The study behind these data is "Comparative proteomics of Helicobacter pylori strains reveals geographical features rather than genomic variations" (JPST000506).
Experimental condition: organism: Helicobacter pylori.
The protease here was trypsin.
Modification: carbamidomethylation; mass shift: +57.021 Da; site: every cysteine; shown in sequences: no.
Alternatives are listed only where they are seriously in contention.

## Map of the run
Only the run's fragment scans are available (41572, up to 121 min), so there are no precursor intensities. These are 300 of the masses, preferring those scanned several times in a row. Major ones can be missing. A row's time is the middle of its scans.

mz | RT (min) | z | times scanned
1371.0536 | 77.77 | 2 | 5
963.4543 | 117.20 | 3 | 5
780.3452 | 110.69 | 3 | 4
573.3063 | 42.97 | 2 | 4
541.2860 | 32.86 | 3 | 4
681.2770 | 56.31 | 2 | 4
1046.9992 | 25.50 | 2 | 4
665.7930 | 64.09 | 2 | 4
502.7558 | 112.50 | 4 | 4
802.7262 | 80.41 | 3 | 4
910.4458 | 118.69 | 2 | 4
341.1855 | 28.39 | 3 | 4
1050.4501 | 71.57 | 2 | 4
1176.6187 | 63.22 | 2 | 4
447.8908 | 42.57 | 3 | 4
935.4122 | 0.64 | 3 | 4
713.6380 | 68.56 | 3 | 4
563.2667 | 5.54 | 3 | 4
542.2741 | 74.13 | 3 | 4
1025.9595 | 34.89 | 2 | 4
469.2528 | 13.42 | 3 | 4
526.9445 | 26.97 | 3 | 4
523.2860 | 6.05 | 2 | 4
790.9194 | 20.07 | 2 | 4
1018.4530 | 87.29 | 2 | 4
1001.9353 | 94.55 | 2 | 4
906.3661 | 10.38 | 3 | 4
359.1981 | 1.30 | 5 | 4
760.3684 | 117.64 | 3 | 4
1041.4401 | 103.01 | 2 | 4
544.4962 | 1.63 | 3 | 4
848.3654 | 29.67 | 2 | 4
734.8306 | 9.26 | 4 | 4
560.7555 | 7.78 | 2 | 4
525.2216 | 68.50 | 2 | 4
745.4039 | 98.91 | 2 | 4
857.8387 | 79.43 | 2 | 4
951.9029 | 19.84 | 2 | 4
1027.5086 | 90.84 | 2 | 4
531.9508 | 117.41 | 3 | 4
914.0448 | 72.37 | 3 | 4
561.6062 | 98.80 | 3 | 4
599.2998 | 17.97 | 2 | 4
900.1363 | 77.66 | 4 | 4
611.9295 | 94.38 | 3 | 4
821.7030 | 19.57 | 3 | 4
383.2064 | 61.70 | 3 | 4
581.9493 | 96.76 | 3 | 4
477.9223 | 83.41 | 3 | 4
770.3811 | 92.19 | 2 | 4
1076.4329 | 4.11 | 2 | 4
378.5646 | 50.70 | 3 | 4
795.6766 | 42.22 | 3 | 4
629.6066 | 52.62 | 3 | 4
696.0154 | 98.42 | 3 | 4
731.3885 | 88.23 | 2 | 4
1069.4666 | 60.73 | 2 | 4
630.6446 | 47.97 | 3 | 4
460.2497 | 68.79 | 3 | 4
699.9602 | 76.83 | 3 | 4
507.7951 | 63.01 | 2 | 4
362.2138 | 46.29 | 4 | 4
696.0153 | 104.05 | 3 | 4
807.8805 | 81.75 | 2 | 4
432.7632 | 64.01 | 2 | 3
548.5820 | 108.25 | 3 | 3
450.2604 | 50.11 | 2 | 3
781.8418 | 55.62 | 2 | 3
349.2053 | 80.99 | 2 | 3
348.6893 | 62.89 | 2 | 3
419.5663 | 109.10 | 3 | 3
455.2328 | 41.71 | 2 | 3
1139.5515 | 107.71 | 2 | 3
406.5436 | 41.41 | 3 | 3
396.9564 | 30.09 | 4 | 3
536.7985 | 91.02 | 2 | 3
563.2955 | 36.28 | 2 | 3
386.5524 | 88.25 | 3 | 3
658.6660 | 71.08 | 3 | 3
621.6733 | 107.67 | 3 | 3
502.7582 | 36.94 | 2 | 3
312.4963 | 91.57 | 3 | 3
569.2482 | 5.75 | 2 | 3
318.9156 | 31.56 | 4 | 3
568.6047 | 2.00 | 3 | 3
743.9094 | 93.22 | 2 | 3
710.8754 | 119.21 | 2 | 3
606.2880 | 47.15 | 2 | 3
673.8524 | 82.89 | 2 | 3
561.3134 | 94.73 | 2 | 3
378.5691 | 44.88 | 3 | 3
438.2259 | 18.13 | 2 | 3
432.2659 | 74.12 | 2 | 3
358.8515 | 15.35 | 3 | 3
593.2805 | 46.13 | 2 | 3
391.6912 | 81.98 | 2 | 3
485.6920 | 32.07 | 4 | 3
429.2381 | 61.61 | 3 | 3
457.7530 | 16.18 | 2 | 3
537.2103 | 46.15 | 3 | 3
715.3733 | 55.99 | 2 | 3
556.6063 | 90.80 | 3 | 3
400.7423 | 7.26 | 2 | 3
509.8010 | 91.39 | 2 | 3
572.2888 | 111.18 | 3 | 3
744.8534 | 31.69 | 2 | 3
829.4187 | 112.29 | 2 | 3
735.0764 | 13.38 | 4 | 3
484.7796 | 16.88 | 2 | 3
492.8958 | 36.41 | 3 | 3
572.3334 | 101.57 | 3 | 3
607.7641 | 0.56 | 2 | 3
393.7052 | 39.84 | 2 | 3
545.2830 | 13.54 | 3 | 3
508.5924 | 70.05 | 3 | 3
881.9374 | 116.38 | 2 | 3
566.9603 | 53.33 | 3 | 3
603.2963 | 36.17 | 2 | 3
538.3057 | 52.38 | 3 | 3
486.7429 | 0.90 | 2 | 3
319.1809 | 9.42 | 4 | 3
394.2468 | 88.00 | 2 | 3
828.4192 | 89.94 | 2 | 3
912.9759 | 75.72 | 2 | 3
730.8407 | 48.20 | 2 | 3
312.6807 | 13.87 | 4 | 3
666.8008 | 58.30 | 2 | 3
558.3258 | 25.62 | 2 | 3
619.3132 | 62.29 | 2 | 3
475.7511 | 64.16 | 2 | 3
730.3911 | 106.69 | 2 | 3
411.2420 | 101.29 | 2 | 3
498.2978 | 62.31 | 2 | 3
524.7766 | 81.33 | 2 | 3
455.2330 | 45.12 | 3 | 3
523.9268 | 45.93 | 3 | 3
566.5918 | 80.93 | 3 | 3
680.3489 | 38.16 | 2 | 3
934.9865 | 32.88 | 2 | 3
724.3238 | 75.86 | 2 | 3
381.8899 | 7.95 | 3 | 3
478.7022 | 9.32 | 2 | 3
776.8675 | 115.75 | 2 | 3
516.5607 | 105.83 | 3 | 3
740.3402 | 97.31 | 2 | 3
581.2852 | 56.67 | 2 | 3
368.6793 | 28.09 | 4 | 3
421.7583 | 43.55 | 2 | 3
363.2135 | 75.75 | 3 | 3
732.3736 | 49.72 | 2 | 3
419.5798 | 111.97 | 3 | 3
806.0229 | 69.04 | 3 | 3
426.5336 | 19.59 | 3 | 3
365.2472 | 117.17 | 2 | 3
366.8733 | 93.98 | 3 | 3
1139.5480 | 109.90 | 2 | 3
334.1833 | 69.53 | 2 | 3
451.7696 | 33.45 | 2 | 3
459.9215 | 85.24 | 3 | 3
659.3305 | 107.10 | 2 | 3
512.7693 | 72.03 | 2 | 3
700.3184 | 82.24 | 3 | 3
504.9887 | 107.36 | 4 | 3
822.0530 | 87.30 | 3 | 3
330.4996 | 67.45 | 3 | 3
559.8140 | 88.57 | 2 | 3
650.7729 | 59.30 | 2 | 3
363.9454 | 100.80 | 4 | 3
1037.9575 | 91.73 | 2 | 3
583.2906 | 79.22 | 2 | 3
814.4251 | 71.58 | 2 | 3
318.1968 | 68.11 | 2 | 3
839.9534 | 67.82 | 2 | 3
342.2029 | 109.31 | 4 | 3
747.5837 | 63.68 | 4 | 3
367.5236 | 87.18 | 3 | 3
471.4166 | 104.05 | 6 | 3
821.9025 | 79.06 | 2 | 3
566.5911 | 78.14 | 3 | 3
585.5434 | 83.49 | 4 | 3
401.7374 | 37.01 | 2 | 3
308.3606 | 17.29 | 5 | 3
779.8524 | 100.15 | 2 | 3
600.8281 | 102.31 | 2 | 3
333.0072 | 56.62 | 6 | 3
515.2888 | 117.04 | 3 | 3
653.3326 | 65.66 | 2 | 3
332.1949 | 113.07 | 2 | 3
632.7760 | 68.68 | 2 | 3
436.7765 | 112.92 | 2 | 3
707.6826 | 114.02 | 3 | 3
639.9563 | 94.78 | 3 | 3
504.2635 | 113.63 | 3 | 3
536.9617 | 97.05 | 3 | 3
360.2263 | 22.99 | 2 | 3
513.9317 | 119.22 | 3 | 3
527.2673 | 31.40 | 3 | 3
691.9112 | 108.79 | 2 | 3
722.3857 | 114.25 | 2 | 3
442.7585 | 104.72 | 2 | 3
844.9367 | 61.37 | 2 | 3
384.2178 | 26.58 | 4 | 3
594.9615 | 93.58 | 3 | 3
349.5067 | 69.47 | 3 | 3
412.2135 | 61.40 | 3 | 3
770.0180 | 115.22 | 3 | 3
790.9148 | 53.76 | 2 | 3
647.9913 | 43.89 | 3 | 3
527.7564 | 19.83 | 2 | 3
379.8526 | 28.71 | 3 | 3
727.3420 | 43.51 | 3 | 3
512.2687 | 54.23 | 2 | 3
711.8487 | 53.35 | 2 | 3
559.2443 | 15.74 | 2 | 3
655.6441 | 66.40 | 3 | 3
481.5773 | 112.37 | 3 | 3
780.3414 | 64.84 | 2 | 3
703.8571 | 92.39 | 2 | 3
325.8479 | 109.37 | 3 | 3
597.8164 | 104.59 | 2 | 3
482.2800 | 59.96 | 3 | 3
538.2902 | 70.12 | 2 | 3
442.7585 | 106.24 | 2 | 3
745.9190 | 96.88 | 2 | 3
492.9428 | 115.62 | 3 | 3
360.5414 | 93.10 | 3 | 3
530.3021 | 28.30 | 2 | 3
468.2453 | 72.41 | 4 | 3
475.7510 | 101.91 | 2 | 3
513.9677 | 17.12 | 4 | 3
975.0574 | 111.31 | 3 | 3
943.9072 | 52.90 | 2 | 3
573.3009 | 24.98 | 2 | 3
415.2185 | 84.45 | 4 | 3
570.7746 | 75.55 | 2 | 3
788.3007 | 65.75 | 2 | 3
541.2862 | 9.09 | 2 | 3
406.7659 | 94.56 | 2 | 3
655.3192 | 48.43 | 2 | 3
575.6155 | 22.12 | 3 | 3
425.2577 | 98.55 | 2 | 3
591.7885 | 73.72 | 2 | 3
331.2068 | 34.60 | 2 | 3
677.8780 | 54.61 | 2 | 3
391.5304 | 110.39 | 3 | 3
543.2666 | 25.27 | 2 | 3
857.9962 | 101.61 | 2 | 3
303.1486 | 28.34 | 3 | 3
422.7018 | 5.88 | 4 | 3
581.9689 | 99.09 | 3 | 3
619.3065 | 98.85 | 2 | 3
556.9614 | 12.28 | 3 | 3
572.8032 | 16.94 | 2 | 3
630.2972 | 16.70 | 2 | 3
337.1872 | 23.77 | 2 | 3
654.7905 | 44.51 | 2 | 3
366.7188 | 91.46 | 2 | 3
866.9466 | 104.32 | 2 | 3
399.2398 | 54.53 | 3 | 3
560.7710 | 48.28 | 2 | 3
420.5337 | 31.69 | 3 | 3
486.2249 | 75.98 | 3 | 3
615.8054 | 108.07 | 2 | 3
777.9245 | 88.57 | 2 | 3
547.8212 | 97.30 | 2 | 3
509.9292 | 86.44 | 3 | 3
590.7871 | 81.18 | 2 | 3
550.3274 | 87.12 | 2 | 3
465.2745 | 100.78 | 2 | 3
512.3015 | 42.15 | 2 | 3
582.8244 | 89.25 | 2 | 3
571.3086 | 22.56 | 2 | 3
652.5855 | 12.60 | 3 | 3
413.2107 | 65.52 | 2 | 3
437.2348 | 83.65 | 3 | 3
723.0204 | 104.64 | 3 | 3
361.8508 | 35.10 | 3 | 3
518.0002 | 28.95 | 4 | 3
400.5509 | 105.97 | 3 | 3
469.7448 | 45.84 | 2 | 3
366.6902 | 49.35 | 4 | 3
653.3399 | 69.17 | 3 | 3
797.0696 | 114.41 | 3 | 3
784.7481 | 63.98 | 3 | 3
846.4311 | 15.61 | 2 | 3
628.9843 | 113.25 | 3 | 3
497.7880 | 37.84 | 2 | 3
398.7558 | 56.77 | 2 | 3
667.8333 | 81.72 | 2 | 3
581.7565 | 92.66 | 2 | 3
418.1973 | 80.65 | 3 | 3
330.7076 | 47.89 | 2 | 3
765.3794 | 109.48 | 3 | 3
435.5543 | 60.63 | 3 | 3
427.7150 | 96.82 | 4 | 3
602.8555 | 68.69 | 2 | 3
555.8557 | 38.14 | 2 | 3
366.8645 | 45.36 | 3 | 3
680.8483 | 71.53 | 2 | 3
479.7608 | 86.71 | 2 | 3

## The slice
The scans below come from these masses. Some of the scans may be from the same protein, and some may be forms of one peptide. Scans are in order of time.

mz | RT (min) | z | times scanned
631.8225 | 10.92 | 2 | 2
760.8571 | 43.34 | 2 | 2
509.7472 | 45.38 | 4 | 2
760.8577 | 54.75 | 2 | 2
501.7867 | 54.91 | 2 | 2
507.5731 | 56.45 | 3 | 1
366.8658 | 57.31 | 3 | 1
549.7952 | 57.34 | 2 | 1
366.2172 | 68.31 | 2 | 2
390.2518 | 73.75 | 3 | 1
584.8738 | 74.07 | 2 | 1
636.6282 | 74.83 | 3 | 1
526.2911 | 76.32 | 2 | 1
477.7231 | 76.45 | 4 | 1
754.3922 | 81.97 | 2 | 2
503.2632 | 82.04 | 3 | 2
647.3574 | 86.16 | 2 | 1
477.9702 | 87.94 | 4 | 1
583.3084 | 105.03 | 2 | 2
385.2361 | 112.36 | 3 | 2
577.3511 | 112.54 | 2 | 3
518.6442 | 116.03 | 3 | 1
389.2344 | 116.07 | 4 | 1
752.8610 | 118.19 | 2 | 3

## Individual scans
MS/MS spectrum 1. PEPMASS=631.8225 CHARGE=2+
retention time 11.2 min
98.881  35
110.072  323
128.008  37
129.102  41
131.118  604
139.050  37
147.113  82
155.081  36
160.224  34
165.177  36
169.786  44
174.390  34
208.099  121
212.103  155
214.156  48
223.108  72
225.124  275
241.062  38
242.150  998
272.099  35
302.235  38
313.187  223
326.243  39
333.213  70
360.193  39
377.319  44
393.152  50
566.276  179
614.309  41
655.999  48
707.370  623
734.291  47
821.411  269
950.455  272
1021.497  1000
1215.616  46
First choice: LQAENPNYSVK, 99%
From: Endolytic peptidoglycan transglycosylase RlpA (rlpA, O26091)
Annotation:
mz,ion
129.102,y1-H2O
147.113,y1
212.103,int NP
214.156,a2
225.124,b2-NH3
242.150,b2
313.187,b3
333.213,y3
566.276,y10-H2O²⁺
707.370,y6
821.411,y7
950.455,y8
1021.497,y9

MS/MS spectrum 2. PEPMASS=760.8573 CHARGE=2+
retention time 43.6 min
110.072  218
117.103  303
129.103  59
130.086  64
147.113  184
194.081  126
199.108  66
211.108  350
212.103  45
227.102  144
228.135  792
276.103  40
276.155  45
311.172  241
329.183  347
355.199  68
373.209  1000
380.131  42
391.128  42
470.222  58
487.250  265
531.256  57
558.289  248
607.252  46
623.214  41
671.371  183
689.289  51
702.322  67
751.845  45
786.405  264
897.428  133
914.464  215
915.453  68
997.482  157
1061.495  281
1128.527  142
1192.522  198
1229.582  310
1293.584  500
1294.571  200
First choice: VQTMM[+15.9949]QDLANPEK, 99%
From: Translation initiation factor IF-3 (infC, P55973)
Annotation:
mz,ion
129.103,y1-H2O
130.086,y1-NH3
147.113,y1
199.108,int PE-CO
211.108,b2-NH3
212.103,int NP
227.102,int PE
228.135,b2
276.103,int M[+15.9949]Q
276.155,y2
311.172,b3-H2O
329.183,b3
355.199,y3-H2O
373.209,y3
380.131,int TMM[+15.9949]
391.128,int M[+15.9949]QD
470.222,y4-NH3
487.250,y4
531.256,y9²⁺
558.289,y5
607.252,b5
671.371,y6
702.322,y12-H2O²⁺
751.845,precursor-H2O²⁺
786.405,y7
897.428,y8-NH3
914.464,y8
1061.495,y9
1192.522,y10
1229.582,y11-CH4SO
1293.584,y11

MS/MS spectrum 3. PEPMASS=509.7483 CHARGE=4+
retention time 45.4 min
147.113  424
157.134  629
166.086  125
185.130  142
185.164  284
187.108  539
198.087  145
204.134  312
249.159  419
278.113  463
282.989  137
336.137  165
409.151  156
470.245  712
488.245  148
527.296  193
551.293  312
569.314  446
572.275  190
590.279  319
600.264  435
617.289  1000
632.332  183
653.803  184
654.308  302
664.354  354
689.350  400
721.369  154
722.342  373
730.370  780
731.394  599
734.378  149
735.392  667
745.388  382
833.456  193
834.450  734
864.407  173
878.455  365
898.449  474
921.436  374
First choice: KTSNGEIYNMYAHTAAHK, 99%
From: Endolytic peptidoglycan transglycosylase RlpA (rlpA, O26091)
Annotation:
mz,ion
147.113,y1
409.151,int YNM
470.245,b5-H2O
488.245,b5
527.296,y5
572.275,y10²⁺
600.264,b6-NH3
617.289,b6
653.803,y11²⁺
664.354,y6
730.370,b7
735.392,y7
898.449,y8

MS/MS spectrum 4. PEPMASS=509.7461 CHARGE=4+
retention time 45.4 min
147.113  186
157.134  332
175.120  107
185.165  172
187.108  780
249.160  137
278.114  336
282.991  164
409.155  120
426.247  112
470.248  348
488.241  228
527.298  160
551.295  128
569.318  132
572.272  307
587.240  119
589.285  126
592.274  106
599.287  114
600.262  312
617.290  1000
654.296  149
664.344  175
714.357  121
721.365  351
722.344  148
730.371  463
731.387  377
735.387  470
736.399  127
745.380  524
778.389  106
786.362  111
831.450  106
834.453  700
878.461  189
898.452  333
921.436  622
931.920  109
The same precursor as scan 3 and at about the same time. Recurring here: scan 3's b6, b7, y1, y5, y6, y7, y8 and y10²⁺.
First choice: KTSNGEIYNMYAHTAAHK, 99%
From: Endolytic peptidoglycan transglycosylase RlpA (rlpA, O26091)
Annotation:
mz,ion
147.113,y1
409.155,int YNM
426.247,y4
488.241,b5
527.298,y5
572.272,y10²⁺
599.287,b6-H2O
600.262,b6-NH3
617.290,b6
664.344,y6
730.371,b7
735.387,y7
898.452,y8

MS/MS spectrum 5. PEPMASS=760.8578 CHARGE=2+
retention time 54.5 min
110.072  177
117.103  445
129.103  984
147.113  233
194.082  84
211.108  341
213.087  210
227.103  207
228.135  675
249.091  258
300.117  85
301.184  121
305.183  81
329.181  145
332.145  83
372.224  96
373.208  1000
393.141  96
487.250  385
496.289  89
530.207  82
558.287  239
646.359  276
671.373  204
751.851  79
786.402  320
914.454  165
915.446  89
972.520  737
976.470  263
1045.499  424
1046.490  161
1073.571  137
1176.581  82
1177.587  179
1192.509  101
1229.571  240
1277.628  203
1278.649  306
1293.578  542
Same precursor as scan 2, but 11 min later. A modification may sit on another residue here, which would move the fragments between the two sites. Recurring here: that scan's y1, y3, y4, y5, y6, y7, y8 and y11.
First choice: VQTM[+15.9949]MQDLANPEK, 98%
From: Translation initiation factor IF-3 (infC, P55973)
Annotation:
mz,ion
129.103,y1-H2O
147.113,y1
211.108,b2-NH3
227.103,int PE
228.135,b2
249.091,int TM[+15.9949]
301.184,a3
329.181,b3
373.208,y3
487.250,y4
558.287,y5
671.373,y6
751.851,precursor-H2O²⁺
786.402,y7
914.454,y8
1045.499,y9
1293.578,y11

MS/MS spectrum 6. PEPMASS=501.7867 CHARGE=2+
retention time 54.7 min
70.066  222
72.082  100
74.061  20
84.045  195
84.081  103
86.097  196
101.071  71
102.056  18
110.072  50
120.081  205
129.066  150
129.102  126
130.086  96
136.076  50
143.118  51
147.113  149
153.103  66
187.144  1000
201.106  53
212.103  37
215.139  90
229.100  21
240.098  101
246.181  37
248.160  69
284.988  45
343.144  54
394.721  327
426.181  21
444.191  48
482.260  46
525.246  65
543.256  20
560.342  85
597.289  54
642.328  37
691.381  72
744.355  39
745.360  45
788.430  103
First choice: TLPMNTVVK, 99%
From: Endolytic peptidoglycan transglycosylase RlpA (rlpA, O26091)
Annotation:
mz,ion
70.066,immonium P
72.082,immonium V
74.061,a1
84.081,immonium K-NH3
86.097,immonium L/I
129.102,y1-H2O
130.086,y1-NH3
147.113,y1
187.144,a2
201.106,int PM-CO
215.139,b2
229.100,int PM
246.181,y2
343.144,int PMN
394.721,y7²⁺
444.191,int PMNT
543.256,int PMNTV
560.342,y5
642.328,int PMNTVV
691.381,y6
788.430,y7

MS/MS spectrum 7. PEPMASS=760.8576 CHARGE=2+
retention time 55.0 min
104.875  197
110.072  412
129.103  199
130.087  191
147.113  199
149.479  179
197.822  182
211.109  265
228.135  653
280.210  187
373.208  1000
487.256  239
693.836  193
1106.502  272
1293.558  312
Same precursor as scan 5. A modification may sit on another residue here, which would move the fragments between the two sites. Recurring here: scan 5's b2, y1, y3 and y4.
First choice: VQTMM[+15.9949]QDLANPEK, 55%; or VQTM[+15.9949]MQDLANPEK, 35%
The doubt is over which residue is modified.
From: Translation initiation factor IF-3 (infC, P55973)
Annotation for the first candidate:
mz,ion
129.103,y1-H2O
130.087,y1-NH3
147.113,y1
211.109,b2-NH3
228.135,b2
373.208,y3
487.256,y4

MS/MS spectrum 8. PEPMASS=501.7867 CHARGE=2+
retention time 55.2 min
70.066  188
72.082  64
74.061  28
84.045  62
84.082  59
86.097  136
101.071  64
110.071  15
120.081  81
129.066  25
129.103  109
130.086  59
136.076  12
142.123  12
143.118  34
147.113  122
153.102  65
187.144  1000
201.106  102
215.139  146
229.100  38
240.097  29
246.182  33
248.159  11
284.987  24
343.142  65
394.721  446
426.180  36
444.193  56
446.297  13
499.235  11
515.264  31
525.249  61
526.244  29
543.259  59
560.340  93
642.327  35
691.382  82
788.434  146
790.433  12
Same precursor as scan 6. Recurring here: that scan's b2, y1, y2, y5, y6, y7 and y7²⁺.
First choice: TLPMNTVVK, 99%
From: Endolytic peptidoglycan transglycosylase RlpA (rlpA, O26091)
Annotation:
mz,ion
70.066,immonium P
72.082,immonium V
74.061,a1
84.082,immonium K-NH3
86.097,immonium L/I
129.103,y1-H2O
130.086,y1-NH3
147.113,y1
187.144,a2
201.106,int PM-CO
215.139,b2
229.100,int PM
246.182,y2
343.142,int PMN
394.721,y7²⁺
444.193,int PMNT
446.297,y4
543.259,int PMNTV
560.340,y5
642.327,int PMNTVV
691.382,y6
788.434,y7

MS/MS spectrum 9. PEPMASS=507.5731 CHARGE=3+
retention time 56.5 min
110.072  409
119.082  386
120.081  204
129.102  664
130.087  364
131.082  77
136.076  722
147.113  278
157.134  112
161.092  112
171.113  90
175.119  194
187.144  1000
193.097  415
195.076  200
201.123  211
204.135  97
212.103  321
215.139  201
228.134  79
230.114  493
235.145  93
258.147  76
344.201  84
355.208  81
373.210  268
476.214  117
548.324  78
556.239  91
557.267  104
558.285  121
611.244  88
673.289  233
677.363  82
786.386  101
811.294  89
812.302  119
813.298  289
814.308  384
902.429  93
The same neutral mass as scan 2, at another charge, but 13 min later. A modification may sit on another residue here, which would move the fragments between the two sites. Shared peaks include that scan's b2, y1, y3 and y5.
First choice: VQTM[+15.9949]MQDLANPEK, 80%; or VQTMM[+15.9949]QDLANPEK, 15%
The doubt is over which residue is modified.
From: Translation initiation factor IF-3 (infC, P55973)
Annotation for the first candidate:
mz,ion
129.102,y1-H2O
130.087,y1-NH3
147.113,y1
228.134,b2
258.147,y2-H2O
373.210,y3
476.214,b4
558.285,y5
786.386,y7

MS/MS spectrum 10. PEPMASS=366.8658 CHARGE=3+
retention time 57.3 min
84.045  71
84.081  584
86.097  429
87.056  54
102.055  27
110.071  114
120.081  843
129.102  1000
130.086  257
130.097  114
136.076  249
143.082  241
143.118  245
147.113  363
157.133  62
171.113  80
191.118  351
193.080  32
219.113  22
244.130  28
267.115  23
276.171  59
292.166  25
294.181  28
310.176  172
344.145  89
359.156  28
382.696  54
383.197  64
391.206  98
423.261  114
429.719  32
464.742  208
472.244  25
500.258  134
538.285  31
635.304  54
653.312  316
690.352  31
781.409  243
First choice: VAFKDDLYK, 99%
From: Endolytic peptidoglycan transglycosylase RlpA (rlpA, O26091)
Annotation:
mz,ion
84.081,immonium K-NH3
86.097,immonium L/I
120.081,immonium F
129.102,y1-H2O
130.086,y1-NH3
136.076,immonium Y
143.118,a2
147.113,y1
171.113,b2
191.118,int AF-CO
219.113,int AF
244.130,int KD
276.171,int FK
292.166,y2-H2O
310.176,y2
344.145,int DDL
359.156,int KDD
382.696,y6-NH3²⁺
391.206,y6²⁺
423.261,y3
464.742,y7²⁺
472.244,int KDDL
500.258,y8²⁺
538.285,y4
635.304,y5-H2O
653.312,y5
781.409,y6

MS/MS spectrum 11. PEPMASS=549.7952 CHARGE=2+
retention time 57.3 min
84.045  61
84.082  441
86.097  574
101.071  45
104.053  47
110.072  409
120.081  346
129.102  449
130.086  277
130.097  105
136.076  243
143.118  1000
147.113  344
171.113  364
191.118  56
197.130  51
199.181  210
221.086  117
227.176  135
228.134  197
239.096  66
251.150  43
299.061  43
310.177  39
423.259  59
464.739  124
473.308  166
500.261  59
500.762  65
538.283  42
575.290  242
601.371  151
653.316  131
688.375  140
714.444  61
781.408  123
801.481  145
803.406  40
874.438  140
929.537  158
Same neutral mass as scan 10, in a different charge state and at about the same time. The peaks in common include that scan's y1, y2, y3, y4, y5, y6, y7²⁺ and y8²⁺.
First choice: VAFKDDLYK, 99%
From: Endolytic peptidoglycan transglycosylase RlpA (rlpA, O26091)
Annotation:
mz,ion
84.082,immonium K-NH3
86.097,immonium L/I
120.081,immonium F
129.102,y1-H2O
130.086,y1-NH3
136.076,immonium Y
143.118,a2
147.113,y1
171.113,b2
310.177,y2
423.259,y3
464.739,y7²⁺
500.261,y8²⁺
500.762,y8²⁺ M+1
538.283,y4
653.316,y5
781.408,y6

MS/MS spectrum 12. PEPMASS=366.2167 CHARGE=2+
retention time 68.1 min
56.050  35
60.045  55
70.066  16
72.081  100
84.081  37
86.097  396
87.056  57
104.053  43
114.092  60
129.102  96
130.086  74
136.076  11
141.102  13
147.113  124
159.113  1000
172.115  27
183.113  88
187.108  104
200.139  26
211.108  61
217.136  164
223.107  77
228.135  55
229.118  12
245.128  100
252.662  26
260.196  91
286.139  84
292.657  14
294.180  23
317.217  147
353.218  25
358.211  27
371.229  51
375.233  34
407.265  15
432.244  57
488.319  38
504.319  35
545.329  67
First choice: SVLDGLK, 90%
From: PDZ domain-containing protein (F7218_02155, A0A7K1NZ75)
Annotation:
mz,ion
60.045,a1
72.081,immonium V
84.081,immonium K-NH3
86.097,immonium L/I
129.102,y1-H2O
130.086,y1-NH3
147.113,y1
159.113,a2
187.108,b2
229.118,int LD
260.196,y2
286.139,int LDG
317.217,y3
432.244,y4
545.329,y5

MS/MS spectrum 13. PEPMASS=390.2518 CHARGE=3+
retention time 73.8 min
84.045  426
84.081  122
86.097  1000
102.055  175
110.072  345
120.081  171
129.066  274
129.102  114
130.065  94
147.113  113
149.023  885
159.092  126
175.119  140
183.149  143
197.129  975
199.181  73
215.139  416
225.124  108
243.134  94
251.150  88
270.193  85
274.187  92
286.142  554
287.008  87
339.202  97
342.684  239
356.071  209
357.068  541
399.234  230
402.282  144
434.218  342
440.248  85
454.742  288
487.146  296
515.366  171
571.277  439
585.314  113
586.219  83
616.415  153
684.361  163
First choice: TPIQITIVRK, 99%
From: PDZ domain-containing protein (F7218_02155, A0A7K1NZ75)
Annotation:
mz,ion
84.045,immonium Q-NH3
84.081,immonium K-NH3
86.097,immonium L/I
129.102,y1-H2O
147.113,y1
402.282,y3
440.248,b4
515.366,y4
616.415,y5

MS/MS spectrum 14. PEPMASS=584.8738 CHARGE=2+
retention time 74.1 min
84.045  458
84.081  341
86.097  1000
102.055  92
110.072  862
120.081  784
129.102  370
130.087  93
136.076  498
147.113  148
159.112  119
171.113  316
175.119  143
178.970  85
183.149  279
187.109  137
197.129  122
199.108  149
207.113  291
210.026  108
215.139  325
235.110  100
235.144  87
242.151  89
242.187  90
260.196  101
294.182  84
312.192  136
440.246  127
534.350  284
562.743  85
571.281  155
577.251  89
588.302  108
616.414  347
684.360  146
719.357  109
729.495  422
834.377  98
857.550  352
The same neutral mass as scan 13, in a different charge state and at about the same time. Recurring here: scan 13's b4, y1 and y5.
First choice: TPIQITIVRK, 99%
From: PDZ domain-containing protein (F7218_02155, A0A7K1NZ75)
Annotation:
mz,ion
84.045,immonium Q-NH3
84.081,immonium K-NH3
86.097,immonium L/I
129.102,y1-H2O
130.087,y1-NH3
147.113,y1
171.113,a2
199.108,b2
294.182,b3-H2O
312.192,b3
440.246,b4
534.350,y9²⁺
616.414,y5
729.495,y6
857.550,y7

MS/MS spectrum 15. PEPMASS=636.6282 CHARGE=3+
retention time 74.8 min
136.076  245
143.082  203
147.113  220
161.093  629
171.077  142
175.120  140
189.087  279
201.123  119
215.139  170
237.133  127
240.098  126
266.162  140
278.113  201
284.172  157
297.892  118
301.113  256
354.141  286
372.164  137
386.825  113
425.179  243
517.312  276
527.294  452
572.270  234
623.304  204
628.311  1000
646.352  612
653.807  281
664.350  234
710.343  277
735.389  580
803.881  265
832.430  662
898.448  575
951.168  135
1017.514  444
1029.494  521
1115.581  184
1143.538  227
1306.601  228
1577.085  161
Compared with scan 4, this peptide measures about 128.09 Da lighter. The peaks in common include that scan's y1, y5, y6, y7, y8 and y10²⁺.
First choice: TSNGEIYNMYAHTAAHK, 99%
From: Endolytic peptidoglycan transglycosylase RlpA (rlpA, O26091)
Annotation:
mz,ion
136.076,immonium Y
143.082,int AA
147.113,y1
161.093,a2
171.077,b2-H2O
189.087,b2
266.162,y2-H2O
278.113,int YN
284.172,y2
301.113,int NGE
372.164,int YAH
527.294,y5
572.270,y10²⁺
653.807,y11²⁺
664.350,y6
710.343,y12²⁺
735.389,y7
898.448,y8
1029.494,y9
1143.538,y10
1306.601,y11
Apparently also in the isolation window: QQNAWETIQR [z=2] - y1 175.120, y4 517.312, y5 646.352, y6 832.430, y8 1017.514

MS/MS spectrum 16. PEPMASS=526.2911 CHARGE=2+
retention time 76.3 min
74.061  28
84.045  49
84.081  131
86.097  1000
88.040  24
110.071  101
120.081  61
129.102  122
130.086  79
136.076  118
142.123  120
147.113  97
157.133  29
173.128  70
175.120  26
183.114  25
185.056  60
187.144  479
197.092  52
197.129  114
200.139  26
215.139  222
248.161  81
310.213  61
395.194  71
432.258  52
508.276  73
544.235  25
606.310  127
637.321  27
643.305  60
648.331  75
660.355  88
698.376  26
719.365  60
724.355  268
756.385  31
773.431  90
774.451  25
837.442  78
First choice: ITISEIM[+15.9949]TK, 99%
From: a variant or close relative of PDZ domain-containing protein (F7218_02155, A0A7K1NZ75)
Annotation:
mz,ion
74.061,immonium T
84.045,immonium E-H2O
84.081,immonium K-NH3
86.097,immonium L/I
129.102,y1-H2O
130.086,y1-NH3
147.113,y1
187.144,a2
197.129,b2-H2O
215.139,b2
248.161,y2
310.213,b3-H2O
395.194,y3
508.276,y4
637.321,y5
660.355,y6-CH4SO
724.355,y6
837.442,y7
Apparently also in the isolation window: KNDADVLVATDVASR [z=3] - y1 175.120, y4 432.258, b5 544.235, b6 643.305, y6 648.331, y7 719.365, b7 756.385

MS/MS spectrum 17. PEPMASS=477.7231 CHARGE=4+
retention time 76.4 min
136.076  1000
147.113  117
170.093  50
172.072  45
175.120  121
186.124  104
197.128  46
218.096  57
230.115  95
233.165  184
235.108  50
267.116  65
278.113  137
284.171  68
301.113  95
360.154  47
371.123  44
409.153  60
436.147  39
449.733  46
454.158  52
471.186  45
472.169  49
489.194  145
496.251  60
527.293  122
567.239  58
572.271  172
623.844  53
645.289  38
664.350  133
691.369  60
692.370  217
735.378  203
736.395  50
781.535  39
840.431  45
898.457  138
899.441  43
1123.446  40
The same neutral mass as scan 15, in a different charge state, but 2 min later. Recurring here: that scan's y1, y2, y5, y6, y7, y8 and y10²⁺.
First choice: TSNGEIYNMYAHTAAHK, 99%
From: Endolytic peptidoglycan transglycosylase RlpA (rlpA, O26091)
Annotation:
mz,ion
136.076,immonium Y
147.113,y1
172.072,int NG
235.108,int YA
278.113,int YN
284.171,y2
301.113,int NGE
360.154,b4
409.153,int YNM
449.733,y8²⁺
471.186,b5-H2O
472.169,b5-NH3
489.194,b5
527.293,y5
572.271,y10²⁺
645.289,y11-NH3²⁺
664.350,y6
735.378,y7
898.457,y8

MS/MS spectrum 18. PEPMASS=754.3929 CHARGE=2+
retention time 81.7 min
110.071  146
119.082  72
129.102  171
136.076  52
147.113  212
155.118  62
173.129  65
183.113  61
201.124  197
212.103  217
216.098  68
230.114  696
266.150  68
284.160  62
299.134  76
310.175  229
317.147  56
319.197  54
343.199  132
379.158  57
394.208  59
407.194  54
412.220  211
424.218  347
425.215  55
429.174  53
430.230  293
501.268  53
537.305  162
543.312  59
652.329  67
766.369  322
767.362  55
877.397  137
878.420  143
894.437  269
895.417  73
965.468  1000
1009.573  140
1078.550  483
First choice: LSTQIAQNDINYK, 99%
From: Translation initiation factor IF-3 (infC, P55973)
Annotation:
mz,ion
129.102,y1-H2O
136.076,immonium Y
147.113,y1
173.129,a2
183.113,b2-H2O
201.124,b2
212.103,int TQ-H2O
230.114,int TQ
284.160,b3-H2O
299.134,int STQ-H2O
310.175,y2
317.147,int STQ
343.199,int TQI
407.194,y3-NH3
412.220,b4-H2O
424.218,y3
429.174,int AQND
430.230,b4
537.305,y4
543.312,b5
652.329,y5
766.369,y6
877.397,y7-NH3
894.437,y7
965.468,y8
1078.550,y9

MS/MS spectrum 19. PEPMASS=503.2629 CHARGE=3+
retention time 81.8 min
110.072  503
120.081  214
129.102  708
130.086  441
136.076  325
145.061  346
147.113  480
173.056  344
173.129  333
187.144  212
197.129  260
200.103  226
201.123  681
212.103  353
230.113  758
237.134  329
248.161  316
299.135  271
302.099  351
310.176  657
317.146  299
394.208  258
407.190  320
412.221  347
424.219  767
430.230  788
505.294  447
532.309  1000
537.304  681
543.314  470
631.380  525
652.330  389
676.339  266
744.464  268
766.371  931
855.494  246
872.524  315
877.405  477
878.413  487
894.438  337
The same neutral mass as scan 18, at another charge and at about the same time. Shared peaks include scan 18's b5, y1, y2, y3, y4, y5, y6 and y7.
First choice: LSTQIAQNDINYK, 99%
From: Translation initiation factor IF-3 (infC, P55973)
Annotation:
mz,ion
129.102,y1-H2O
130.086,y1-NH3
136.076,immonium Y
147.113,y1
173.129,a2
200.103,int AQ
201.123,b2
212.103,int TQ-H2O
230.113,int TQ
299.135,int STQ-H2O
310.176,y2
317.146,int STQ
407.190,y3-NH3
412.221,b4-H2O
424.219,y3
430.230,b4
537.304,y4
543.314,b5
652.330,y5
766.371,y6
877.405,y7-NH3
878.413,y7-NH3 M+1
894.438,y7
Apparently also in the isolation window: DGEVVHQLVGVQTK [z=3] - b2 173.056, y2 248.161, b3 302.099, y5 532.309, y6 631.380, y7 744.464, y8 872.524

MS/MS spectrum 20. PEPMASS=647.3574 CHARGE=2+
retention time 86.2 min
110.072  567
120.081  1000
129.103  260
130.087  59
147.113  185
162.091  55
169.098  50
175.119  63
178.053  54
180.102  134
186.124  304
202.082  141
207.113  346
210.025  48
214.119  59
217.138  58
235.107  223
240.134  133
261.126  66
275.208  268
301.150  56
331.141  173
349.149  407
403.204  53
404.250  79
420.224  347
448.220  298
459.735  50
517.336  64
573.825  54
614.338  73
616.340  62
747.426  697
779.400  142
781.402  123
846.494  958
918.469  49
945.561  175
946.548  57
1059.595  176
First choice: FSNVVTEIEKK, 99%
From: PDZ domain-containing protein (F7218_02155, A0A7K1NZ75)
Annotation:
mz,ion
120.081,immonium F
129.103,y1-H2O
130.087,y1-NH3
147.113,y1
186.124,int NV-CO
202.082,int SN
207.113,a2
214.119,int NV
235.107,b2
275.208,y2
301.150,int SNV
331.141,b3-H2O
349.149,b3
404.250,y3
420.224,a4
448.220,b4
517.336,y4
573.825,y10²⁺
747.426,y6
846.494,y7
945.561,y8
1059.595,y9

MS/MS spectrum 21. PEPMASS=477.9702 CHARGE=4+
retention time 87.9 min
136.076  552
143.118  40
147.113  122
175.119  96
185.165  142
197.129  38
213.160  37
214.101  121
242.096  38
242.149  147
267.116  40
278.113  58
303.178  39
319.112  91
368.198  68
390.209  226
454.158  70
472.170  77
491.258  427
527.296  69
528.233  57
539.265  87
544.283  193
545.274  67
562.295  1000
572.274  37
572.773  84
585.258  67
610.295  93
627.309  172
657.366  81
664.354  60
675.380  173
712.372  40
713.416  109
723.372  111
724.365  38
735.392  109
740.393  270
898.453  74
Relative to scan 17, this peptide measures about 0.99 Da heavier. The peaks in common include that scan's y1, y5, y6, y7, y8 and y10²⁺.
First choice: TSN[+0.9840]GEIYNMYAHTAAHK, 85%
From: Endolytic peptidoglycan transglycosylase RlpA (rlpA, O26091)
Annotation:
mz,ion
136.076,immonium Y
147.113,y1
368.198,y7²⁺
472.170,b5-H2O
527.296,y5
572.274,y10²⁺
585.258,b6-H2O
664.354,y6
735.392,y7
898.453,y8

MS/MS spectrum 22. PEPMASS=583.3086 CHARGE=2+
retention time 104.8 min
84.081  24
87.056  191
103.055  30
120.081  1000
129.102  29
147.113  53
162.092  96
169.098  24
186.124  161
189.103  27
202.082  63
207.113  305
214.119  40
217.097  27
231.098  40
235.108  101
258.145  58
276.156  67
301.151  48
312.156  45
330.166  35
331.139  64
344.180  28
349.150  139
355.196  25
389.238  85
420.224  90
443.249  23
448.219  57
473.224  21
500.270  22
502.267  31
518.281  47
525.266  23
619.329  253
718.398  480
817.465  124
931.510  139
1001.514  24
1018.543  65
Relative to scan 20, the neutral mass is about 128.10 Da lighter. Shared peaks include that scan's b2, b3, b4 and y1. Moved by the same mass: that scan's y3 to 276.156 (y2 here), y4 to 389.238 (y3 here), y6 to 619.329 (y5 here), y7 to 718.398 (y6 here), y8 to 817.465 (y7 here).
First choice: FSNVVTEIEK, 99%
From: PDZ domain-containing protein (F7218_02155, A0A7K1NZ75)
Annotation:
mz,ion
84.081,immonium K-NH3
87.056,immonium N
120.081,immonium F
129.102,y1-H2O
147.113,y1
186.124,int NV-CO
202.082,int SN
207.113,a2
214.119,int NV
217.097,b2-H2O
231.098,int TE
235.108,b2
258.145,y2-H2O
276.156,y2
301.151,int SNV
312.156,int VTE-H2O
330.166,int VTE
331.139,b3-H2O
344.180,int TEI
349.150,b3
389.238,y3
420.224,a4
443.249,int VTEI
448.219,b4
473.224,int TEIE
500.270,y4-H2O
518.281,y4
619.329,y5
718.398,y6
817.465,y7
931.510,y8
1018.543,y9

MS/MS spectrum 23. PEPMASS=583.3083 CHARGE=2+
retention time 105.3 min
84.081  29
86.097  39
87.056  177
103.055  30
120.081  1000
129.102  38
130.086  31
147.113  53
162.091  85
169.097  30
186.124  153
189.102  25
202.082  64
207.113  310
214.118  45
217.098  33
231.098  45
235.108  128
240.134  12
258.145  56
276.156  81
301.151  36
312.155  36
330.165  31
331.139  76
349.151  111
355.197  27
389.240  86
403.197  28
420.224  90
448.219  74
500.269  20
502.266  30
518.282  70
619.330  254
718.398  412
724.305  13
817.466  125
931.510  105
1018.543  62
The same precursor as scan 22. The peaks in common include that scan's y2, y3, y4, y5, y6, y7, y8 and y9.
First choice: FSNVVTEIEK, 99%
From: PDZ domain-containing protein (F7218_02155, A0A7K1NZ75)
Annotation:
mz,ion
84.081,immonium K-NH3
86.097,immonium L/I
87.056,immonium N
120.081,immonium F
129.102,y1-H2O
130.086,y1-NH3
147.113,y1
186.124,int NV-CO
202.082,int SN
207.113,a2
214.118,int NV
217.098,b2-H2O
231.098,int TE
235.108,b2
258.145,y2-H2O
276.156,y2
301.151,int SNV
312.155,int VTE-H2O
330.165,int VTE
331.139,b3-H2O
349.151,b3
389.240,y3
420.224,a4
448.219,b4
500.269,y4-H2O
518.282,y4
619.330,y5
718.398,y6
817.466,y7
931.510,y8
1018.543,y9

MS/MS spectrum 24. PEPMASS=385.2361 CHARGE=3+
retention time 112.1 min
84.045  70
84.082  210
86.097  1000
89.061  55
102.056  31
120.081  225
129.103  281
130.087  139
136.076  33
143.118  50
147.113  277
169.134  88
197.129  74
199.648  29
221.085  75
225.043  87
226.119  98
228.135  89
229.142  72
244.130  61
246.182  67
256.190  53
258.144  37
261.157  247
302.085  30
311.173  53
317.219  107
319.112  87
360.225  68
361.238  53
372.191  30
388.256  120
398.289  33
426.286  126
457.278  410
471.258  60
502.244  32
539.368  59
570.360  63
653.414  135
First choice: GSVQVLLPVNK, 99%
From: PDZ domain-containing protein (F7218_02155, A0A7K1NZ75)
Annotation:
mz,ion
84.045,immonium Q-NH3
84.082,immonium K-NH3
86.097,immonium L/I
129.103,y1-H2O
130.087,y1-NH3
147.113,y1
169.134,int PV-CO
197.129,int PV
226.119,b3-H2O
228.135,int VQ
229.142,y4²⁺
244.130,b3
261.157,y2
311.173,int PVN
360.225,y3
372.191,b4
457.278,y4
471.258,b5
570.360,y5
Apparently also in the isolation window: LRGVLNIAAVK [z=3] - y2 246.182, y3 317.219, y4 388.256, b4 426.286, b5 539.368, b6 653.414

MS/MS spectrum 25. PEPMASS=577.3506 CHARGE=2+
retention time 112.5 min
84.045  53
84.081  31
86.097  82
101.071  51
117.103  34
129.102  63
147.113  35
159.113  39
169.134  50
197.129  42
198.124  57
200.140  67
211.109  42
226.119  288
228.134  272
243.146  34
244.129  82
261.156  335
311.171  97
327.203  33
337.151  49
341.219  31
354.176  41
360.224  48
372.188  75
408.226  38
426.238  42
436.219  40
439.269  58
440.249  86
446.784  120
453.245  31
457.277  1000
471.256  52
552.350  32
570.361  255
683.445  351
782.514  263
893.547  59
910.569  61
Same neutral mass as scan 24, at another charge and at about the same time. Shared peaks include that scan's b3, b4, b5, y1, y2, y3, y4 and y5.
First choice: GSVQVLLPVNK, 99%
From: PDZ domain-containing protein (F7218_02155, A0A7K1NZ75)
Annotation:
mz,ion
84.045,immonium Q-NH3
84.081,immonium K-NH3
86.097,immonium L/I
101.071,immonium Q
129.102,y1-H2O
147.113,y1
169.134,int PV-CO
197.129,int PV
200.140,int VQ-CO
226.119,b3-H2O
228.134,int VQ
243.146,y2-H2O
244.129,b3
261.156,y2
311.171,int PVN
327.203,int VQV
341.219,int QVL
354.176,b4-H2O
360.224,y3
372.188,b4
439.269,y4-H2O
440.249,y4-NH3
453.245,b5-H2O
457.277,y4
471.256,b5
570.361,y5
683.445,y6
782.514,y7
893.547,b9
910.569,y8

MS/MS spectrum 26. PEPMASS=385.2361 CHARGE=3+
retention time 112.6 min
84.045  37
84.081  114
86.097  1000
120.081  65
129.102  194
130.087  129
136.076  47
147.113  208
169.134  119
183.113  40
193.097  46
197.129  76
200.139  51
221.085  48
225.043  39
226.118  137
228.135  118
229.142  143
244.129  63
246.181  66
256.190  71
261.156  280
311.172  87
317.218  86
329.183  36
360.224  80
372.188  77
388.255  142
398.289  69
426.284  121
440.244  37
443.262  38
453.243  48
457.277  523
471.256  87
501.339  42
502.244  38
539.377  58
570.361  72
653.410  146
Same precursor as scan 24. Shared peaks include scan 24's b4, b5, y1, y2, y3, y4, y4²⁺ and y5.
First choice: GSVQVLLPVNK, 99%
From: PDZ domain-containing protein (F7218_02155, A0A7K1NZ75)
Annotation:
mz,ion
84.045,immonium Q-NH3
84.081,immonium K-NH3
86.097,immonium L/I
129.102,y1-H2O
130.087,y1-NH3
147.113,y1
169.134,int PV-CO
197.129,int PV
200.139,int VQ-CO
226.118,b3-H2O
228.135,int VQ
229.142,y4²⁺
244.129,b3
261.156,y2
311.172,int PVN
360.224,y3
372.188,b4
443.262,a5
453.243,b5-H2O
457.277,y4
471.256,b5
570.361,y5
Apparently also in the isolation window: LRGVLNIAAVK [z=3] - y2 246.181, y3 317.218, y4 388.255, b4 426.284, y5 501.339, b6 653.410

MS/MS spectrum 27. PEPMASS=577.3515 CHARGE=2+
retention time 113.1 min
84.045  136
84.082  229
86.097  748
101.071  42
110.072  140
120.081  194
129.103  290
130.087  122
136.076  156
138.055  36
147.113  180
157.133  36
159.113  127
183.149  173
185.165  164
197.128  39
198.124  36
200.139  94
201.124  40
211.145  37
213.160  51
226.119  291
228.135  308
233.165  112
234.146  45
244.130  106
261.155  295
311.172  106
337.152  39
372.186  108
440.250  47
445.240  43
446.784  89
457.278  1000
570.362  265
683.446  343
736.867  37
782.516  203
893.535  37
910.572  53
Same precursor as scan 25. The peaks in common include scan 25's b4, y1, y2, y4, y5, y6, y7 and y8.
First choice: GSVQVLLPVNK, 99%
From: PDZ domain-containing protein (F7218_02155, A0A7K1NZ75)
Annotation:
mz,ion
84.045,immonium Q-NH3
84.082,immonium K-NH3
86.097,immonium L/I
101.071,immonium Q
129.103,y1-H2O
130.087,y1-NH3
147.113,y1
183.149,int LP-CO
185.165,int VL-CO
197.128,int PV
200.139,int VQ-CO
211.145,int LP
213.160,int VL
226.119,b3-H2O
228.135,int VQ
244.130,b3
261.155,y2
311.172,int PVN
372.186,b4
440.250,y4-NH3
457.278,y4
570.362,y5
683.446,y6
782.516,y7
910.572,y8

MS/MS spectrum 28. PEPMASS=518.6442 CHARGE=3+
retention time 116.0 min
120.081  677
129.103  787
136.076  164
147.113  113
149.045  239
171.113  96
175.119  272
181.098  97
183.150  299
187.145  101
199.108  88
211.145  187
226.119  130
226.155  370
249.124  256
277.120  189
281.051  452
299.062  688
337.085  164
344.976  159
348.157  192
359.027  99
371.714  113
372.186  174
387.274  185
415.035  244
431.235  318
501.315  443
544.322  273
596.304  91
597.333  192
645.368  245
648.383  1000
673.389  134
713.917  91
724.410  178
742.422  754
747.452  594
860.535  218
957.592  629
First choice: KNEPKPLVFNIVR, 99%
From: a variant or close relative of PDZ domain-containing protein (F7218_02155, A0A7K1NZ75)
Annotation:
mz,ion
120.081,immonium F
175.119,y1
226.119,b2-NH3
372.186,b3
387.274,y3
501.315,y4
597.333,b5
648.383,y5
747.452,y6
860.535,y7
957.592,y8
Apparently also in the isolation window: FEAMCATPTLANAR [z=3] - b2 277.120, b3 348.157, y4 431.235, y5 544.322, y6 645.368, y7 742.422

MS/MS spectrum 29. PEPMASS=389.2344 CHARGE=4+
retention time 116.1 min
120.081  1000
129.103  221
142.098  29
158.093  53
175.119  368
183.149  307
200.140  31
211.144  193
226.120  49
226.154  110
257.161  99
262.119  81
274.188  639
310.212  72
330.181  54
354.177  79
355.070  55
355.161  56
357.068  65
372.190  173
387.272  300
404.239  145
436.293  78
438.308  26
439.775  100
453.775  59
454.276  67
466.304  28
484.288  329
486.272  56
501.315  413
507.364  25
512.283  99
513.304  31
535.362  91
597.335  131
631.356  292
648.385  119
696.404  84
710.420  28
The same neutral mass as scan 28, in a different charge state and at about the same time. Shared peaks include scan 28's b3, b5, y1, y3, y4 and y5.
First choice: KNEPKPLVFNIVR, 99%
From: a variant or close relative of PDZ domain-containing protein (F7218_02155, A0A7K1NZ75)
Annotation:
mz,ion
120.081,immonium F
158.093,y1-NH3
175.119,y1
183.149,int PL-CO
211.144,int PL
226.120,b2-NH3
226.154,int PK
257.161,y2-NH3
262.119,int FN
274.188,y2
310.212,int PLV
354.177,b3-H2O
355.161,b3-NH3
372.190,b3
387.272,y3
404.239,b7²⁺
436.293,int PKPL
438.308,int KPLV
453.775,b8²⁺
454.276,b8²⁺ M+1
484.288,y4-NH3
501.315,y4
535.362,int PKPLV
597.335,b5
631.356,y5-NH3
648.385,y5

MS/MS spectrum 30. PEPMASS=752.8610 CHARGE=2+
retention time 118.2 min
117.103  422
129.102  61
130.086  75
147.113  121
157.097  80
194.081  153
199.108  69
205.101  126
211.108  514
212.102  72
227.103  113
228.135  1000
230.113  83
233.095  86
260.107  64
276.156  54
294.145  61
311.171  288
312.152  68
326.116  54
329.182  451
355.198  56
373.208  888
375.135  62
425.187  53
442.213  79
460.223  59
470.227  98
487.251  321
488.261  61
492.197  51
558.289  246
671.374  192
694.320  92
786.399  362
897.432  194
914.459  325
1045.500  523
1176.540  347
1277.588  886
Against scan 2, the neutral mass is about 15.99 Da lighter. The peaks in common include that scan's y1, y2, y3, y4, y5, y6, y7 and y8. Moved by the same mass: that scan's y9 to 1045.500, y10 to 1176.540, y11 to 1277.588.
First choice: VQTMMQDLANPEK, 99%
From: Translation initiation factor IF-3 (infC, P55973)
Annotation:
mz,ion
129.102,y1-H2O
130.086,y1-NH3
147.113,y1
199.108,int PE-CO
205.101,int TM-CO
211.108,b2-NH3
212.102,int NP
227.103,int PE
228.135,b2
230.113,int QT
233.095,int TM
260.107,int MQ
276.156,y2
311.171,b3-H2O
312.152,b3-NH3
329.182,b3
355.198,y3-H2O
373.208,y3
375.135,int MQD
442.213,b4-H2O
460.223,b4
470.227,y4-NH3
487.251,y4
492.197,int QTMM
558.289,y5
671.374,y6
694.320,y12-H2O²⁺
786.399,y7
897.432,y8-NH3
914.459,y8
1045.500,y9
1176.540,y10
1277.588,y11

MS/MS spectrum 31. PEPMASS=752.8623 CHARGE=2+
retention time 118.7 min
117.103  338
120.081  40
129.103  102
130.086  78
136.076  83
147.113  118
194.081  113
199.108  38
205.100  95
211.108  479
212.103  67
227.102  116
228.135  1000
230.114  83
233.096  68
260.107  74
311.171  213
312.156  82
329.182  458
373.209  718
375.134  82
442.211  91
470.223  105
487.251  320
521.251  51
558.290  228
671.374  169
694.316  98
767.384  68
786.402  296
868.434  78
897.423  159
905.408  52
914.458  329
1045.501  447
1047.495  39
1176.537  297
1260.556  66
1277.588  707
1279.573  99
The same precursor as scan 30. Recurring here: that scan's y4, y5, y6, y7, y8, y9, y10 and y11.
First choice: VQTMMQDLANPEK, 99%
From: Translation initiation factor IF-3 (infC, P55973)
Annotation:
mz,ion
129.103,y1-H2O
130.086,y1-NH3
147.113,y1
199.108,int PE-CO
205.100,int TM-CO
211.108,b2-NH3
212.103,int NP
227.102,int PE
228.135,b2
230.114,int QT
233.096,int TM
260.107,int MQ
311.171,b3-H2O
312.156,b3-NH3
329.182,b3
373.209,y3
375.134,int MQD
442.211,b4-H2O
470.223,y4-NH3
487.251,y4
558.290,y5
671.374,y6
694.316,y12-H2O²⁺
786.402,y7
914.458,y8
1045.501,y9
1176.537,y10
1260.556,y11-NH3
1277.588,y11

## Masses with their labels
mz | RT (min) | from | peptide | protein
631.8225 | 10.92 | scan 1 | LQAENPNYSVK | rlpA
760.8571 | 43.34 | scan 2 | VQTMM[+15.9949]QDLANPEK | infC
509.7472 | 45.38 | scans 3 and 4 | KTSNGEIYNMYAHTAAHK | rlpA
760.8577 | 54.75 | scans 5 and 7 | VQTM[+15.9949]MQDLANPEK | infC
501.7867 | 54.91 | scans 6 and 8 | TLPMNTVVK | rlpA
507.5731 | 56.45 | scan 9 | VQTM[+15.9949]MQDLANPEK (site uncertain) | infC
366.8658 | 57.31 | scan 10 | VAFKDDLYK | rlpA
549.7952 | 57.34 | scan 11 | VAFKDDLYK | rlpA
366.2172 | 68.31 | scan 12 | SVLDGLK | PDZ domain-containing protein (A0A7K1NZ75)
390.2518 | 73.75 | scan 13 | TPIQITIVRK | PDZ domain-containing protein (A0A7K1NZ75)
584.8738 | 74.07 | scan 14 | TPIQITIVRK | PDZ domain-containing protein (A0A7K1NZ75)
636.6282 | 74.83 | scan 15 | TSNGEIYNMYAHTAAHK | rlpA
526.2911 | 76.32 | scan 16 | ITISEIM[+15.9949]TK | a variant or close relative of PDZ domain-containing protein (A0A7K1NZ75)
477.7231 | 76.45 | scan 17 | TSNGEIYNMYAHTAAHK | rlpA
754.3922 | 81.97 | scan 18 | LSTQIAQNDINYK | infC
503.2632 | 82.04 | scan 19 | LSTQIAQNDINYK | infC
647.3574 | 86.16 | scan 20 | FSNVVTEIEKK | PDZ domain-containing protein (A0A7K1NZ75)
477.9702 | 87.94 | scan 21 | TSN[+0.9840]GEIYNMYAHTAAHK | rlpA
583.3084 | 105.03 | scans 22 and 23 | FSNVVTEIEK | PDZ domain-containing protein (A0A7K1NZ75)
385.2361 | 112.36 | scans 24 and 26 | GSVQVLLPVNK | PDZ domain-containing protein (A0A7K1NZ75)
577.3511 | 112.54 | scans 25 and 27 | GSVQVLLPVNK | PDZ domain-containing protein (A0A7K1NZ75)
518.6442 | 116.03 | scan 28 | KNEPKPLVFNIVR | a variant or close relative of PDZ domain-containing protein (A0A7K1NZ75)
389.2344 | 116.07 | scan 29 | KNEPKPLVFNIVR | a variant or close relative of PDZ domain-containing protein (A0A7K1NZ75)
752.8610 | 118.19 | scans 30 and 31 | VQTMMQDLANPEK | infC

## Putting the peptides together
- Scans 1, 3, 4, 6, 8, 10, 11, 15, 17 and 21: 5 peptides of Endolytic peptidoglycan transglycosylase RlpA (rlpA, O26091). These scans cover residues 131-157 and 268-287 of its 315 residues.
- Scans 2, 5, 7, 9, 18, 19, 30 and 31: 2 peptides of Translation initiation factor IF-3 (infC, P55973). These scans cover residues 91-103 and 141-153 of its 203 residues.
- Scans 12, 13, 14, 16, 20, 22, 23, 24, 25, 26, 27, 28 and 29: 7 peptides of PDZ domain-containing protein (F7218_02155, A0A7K1NZ75) or of its close relatives.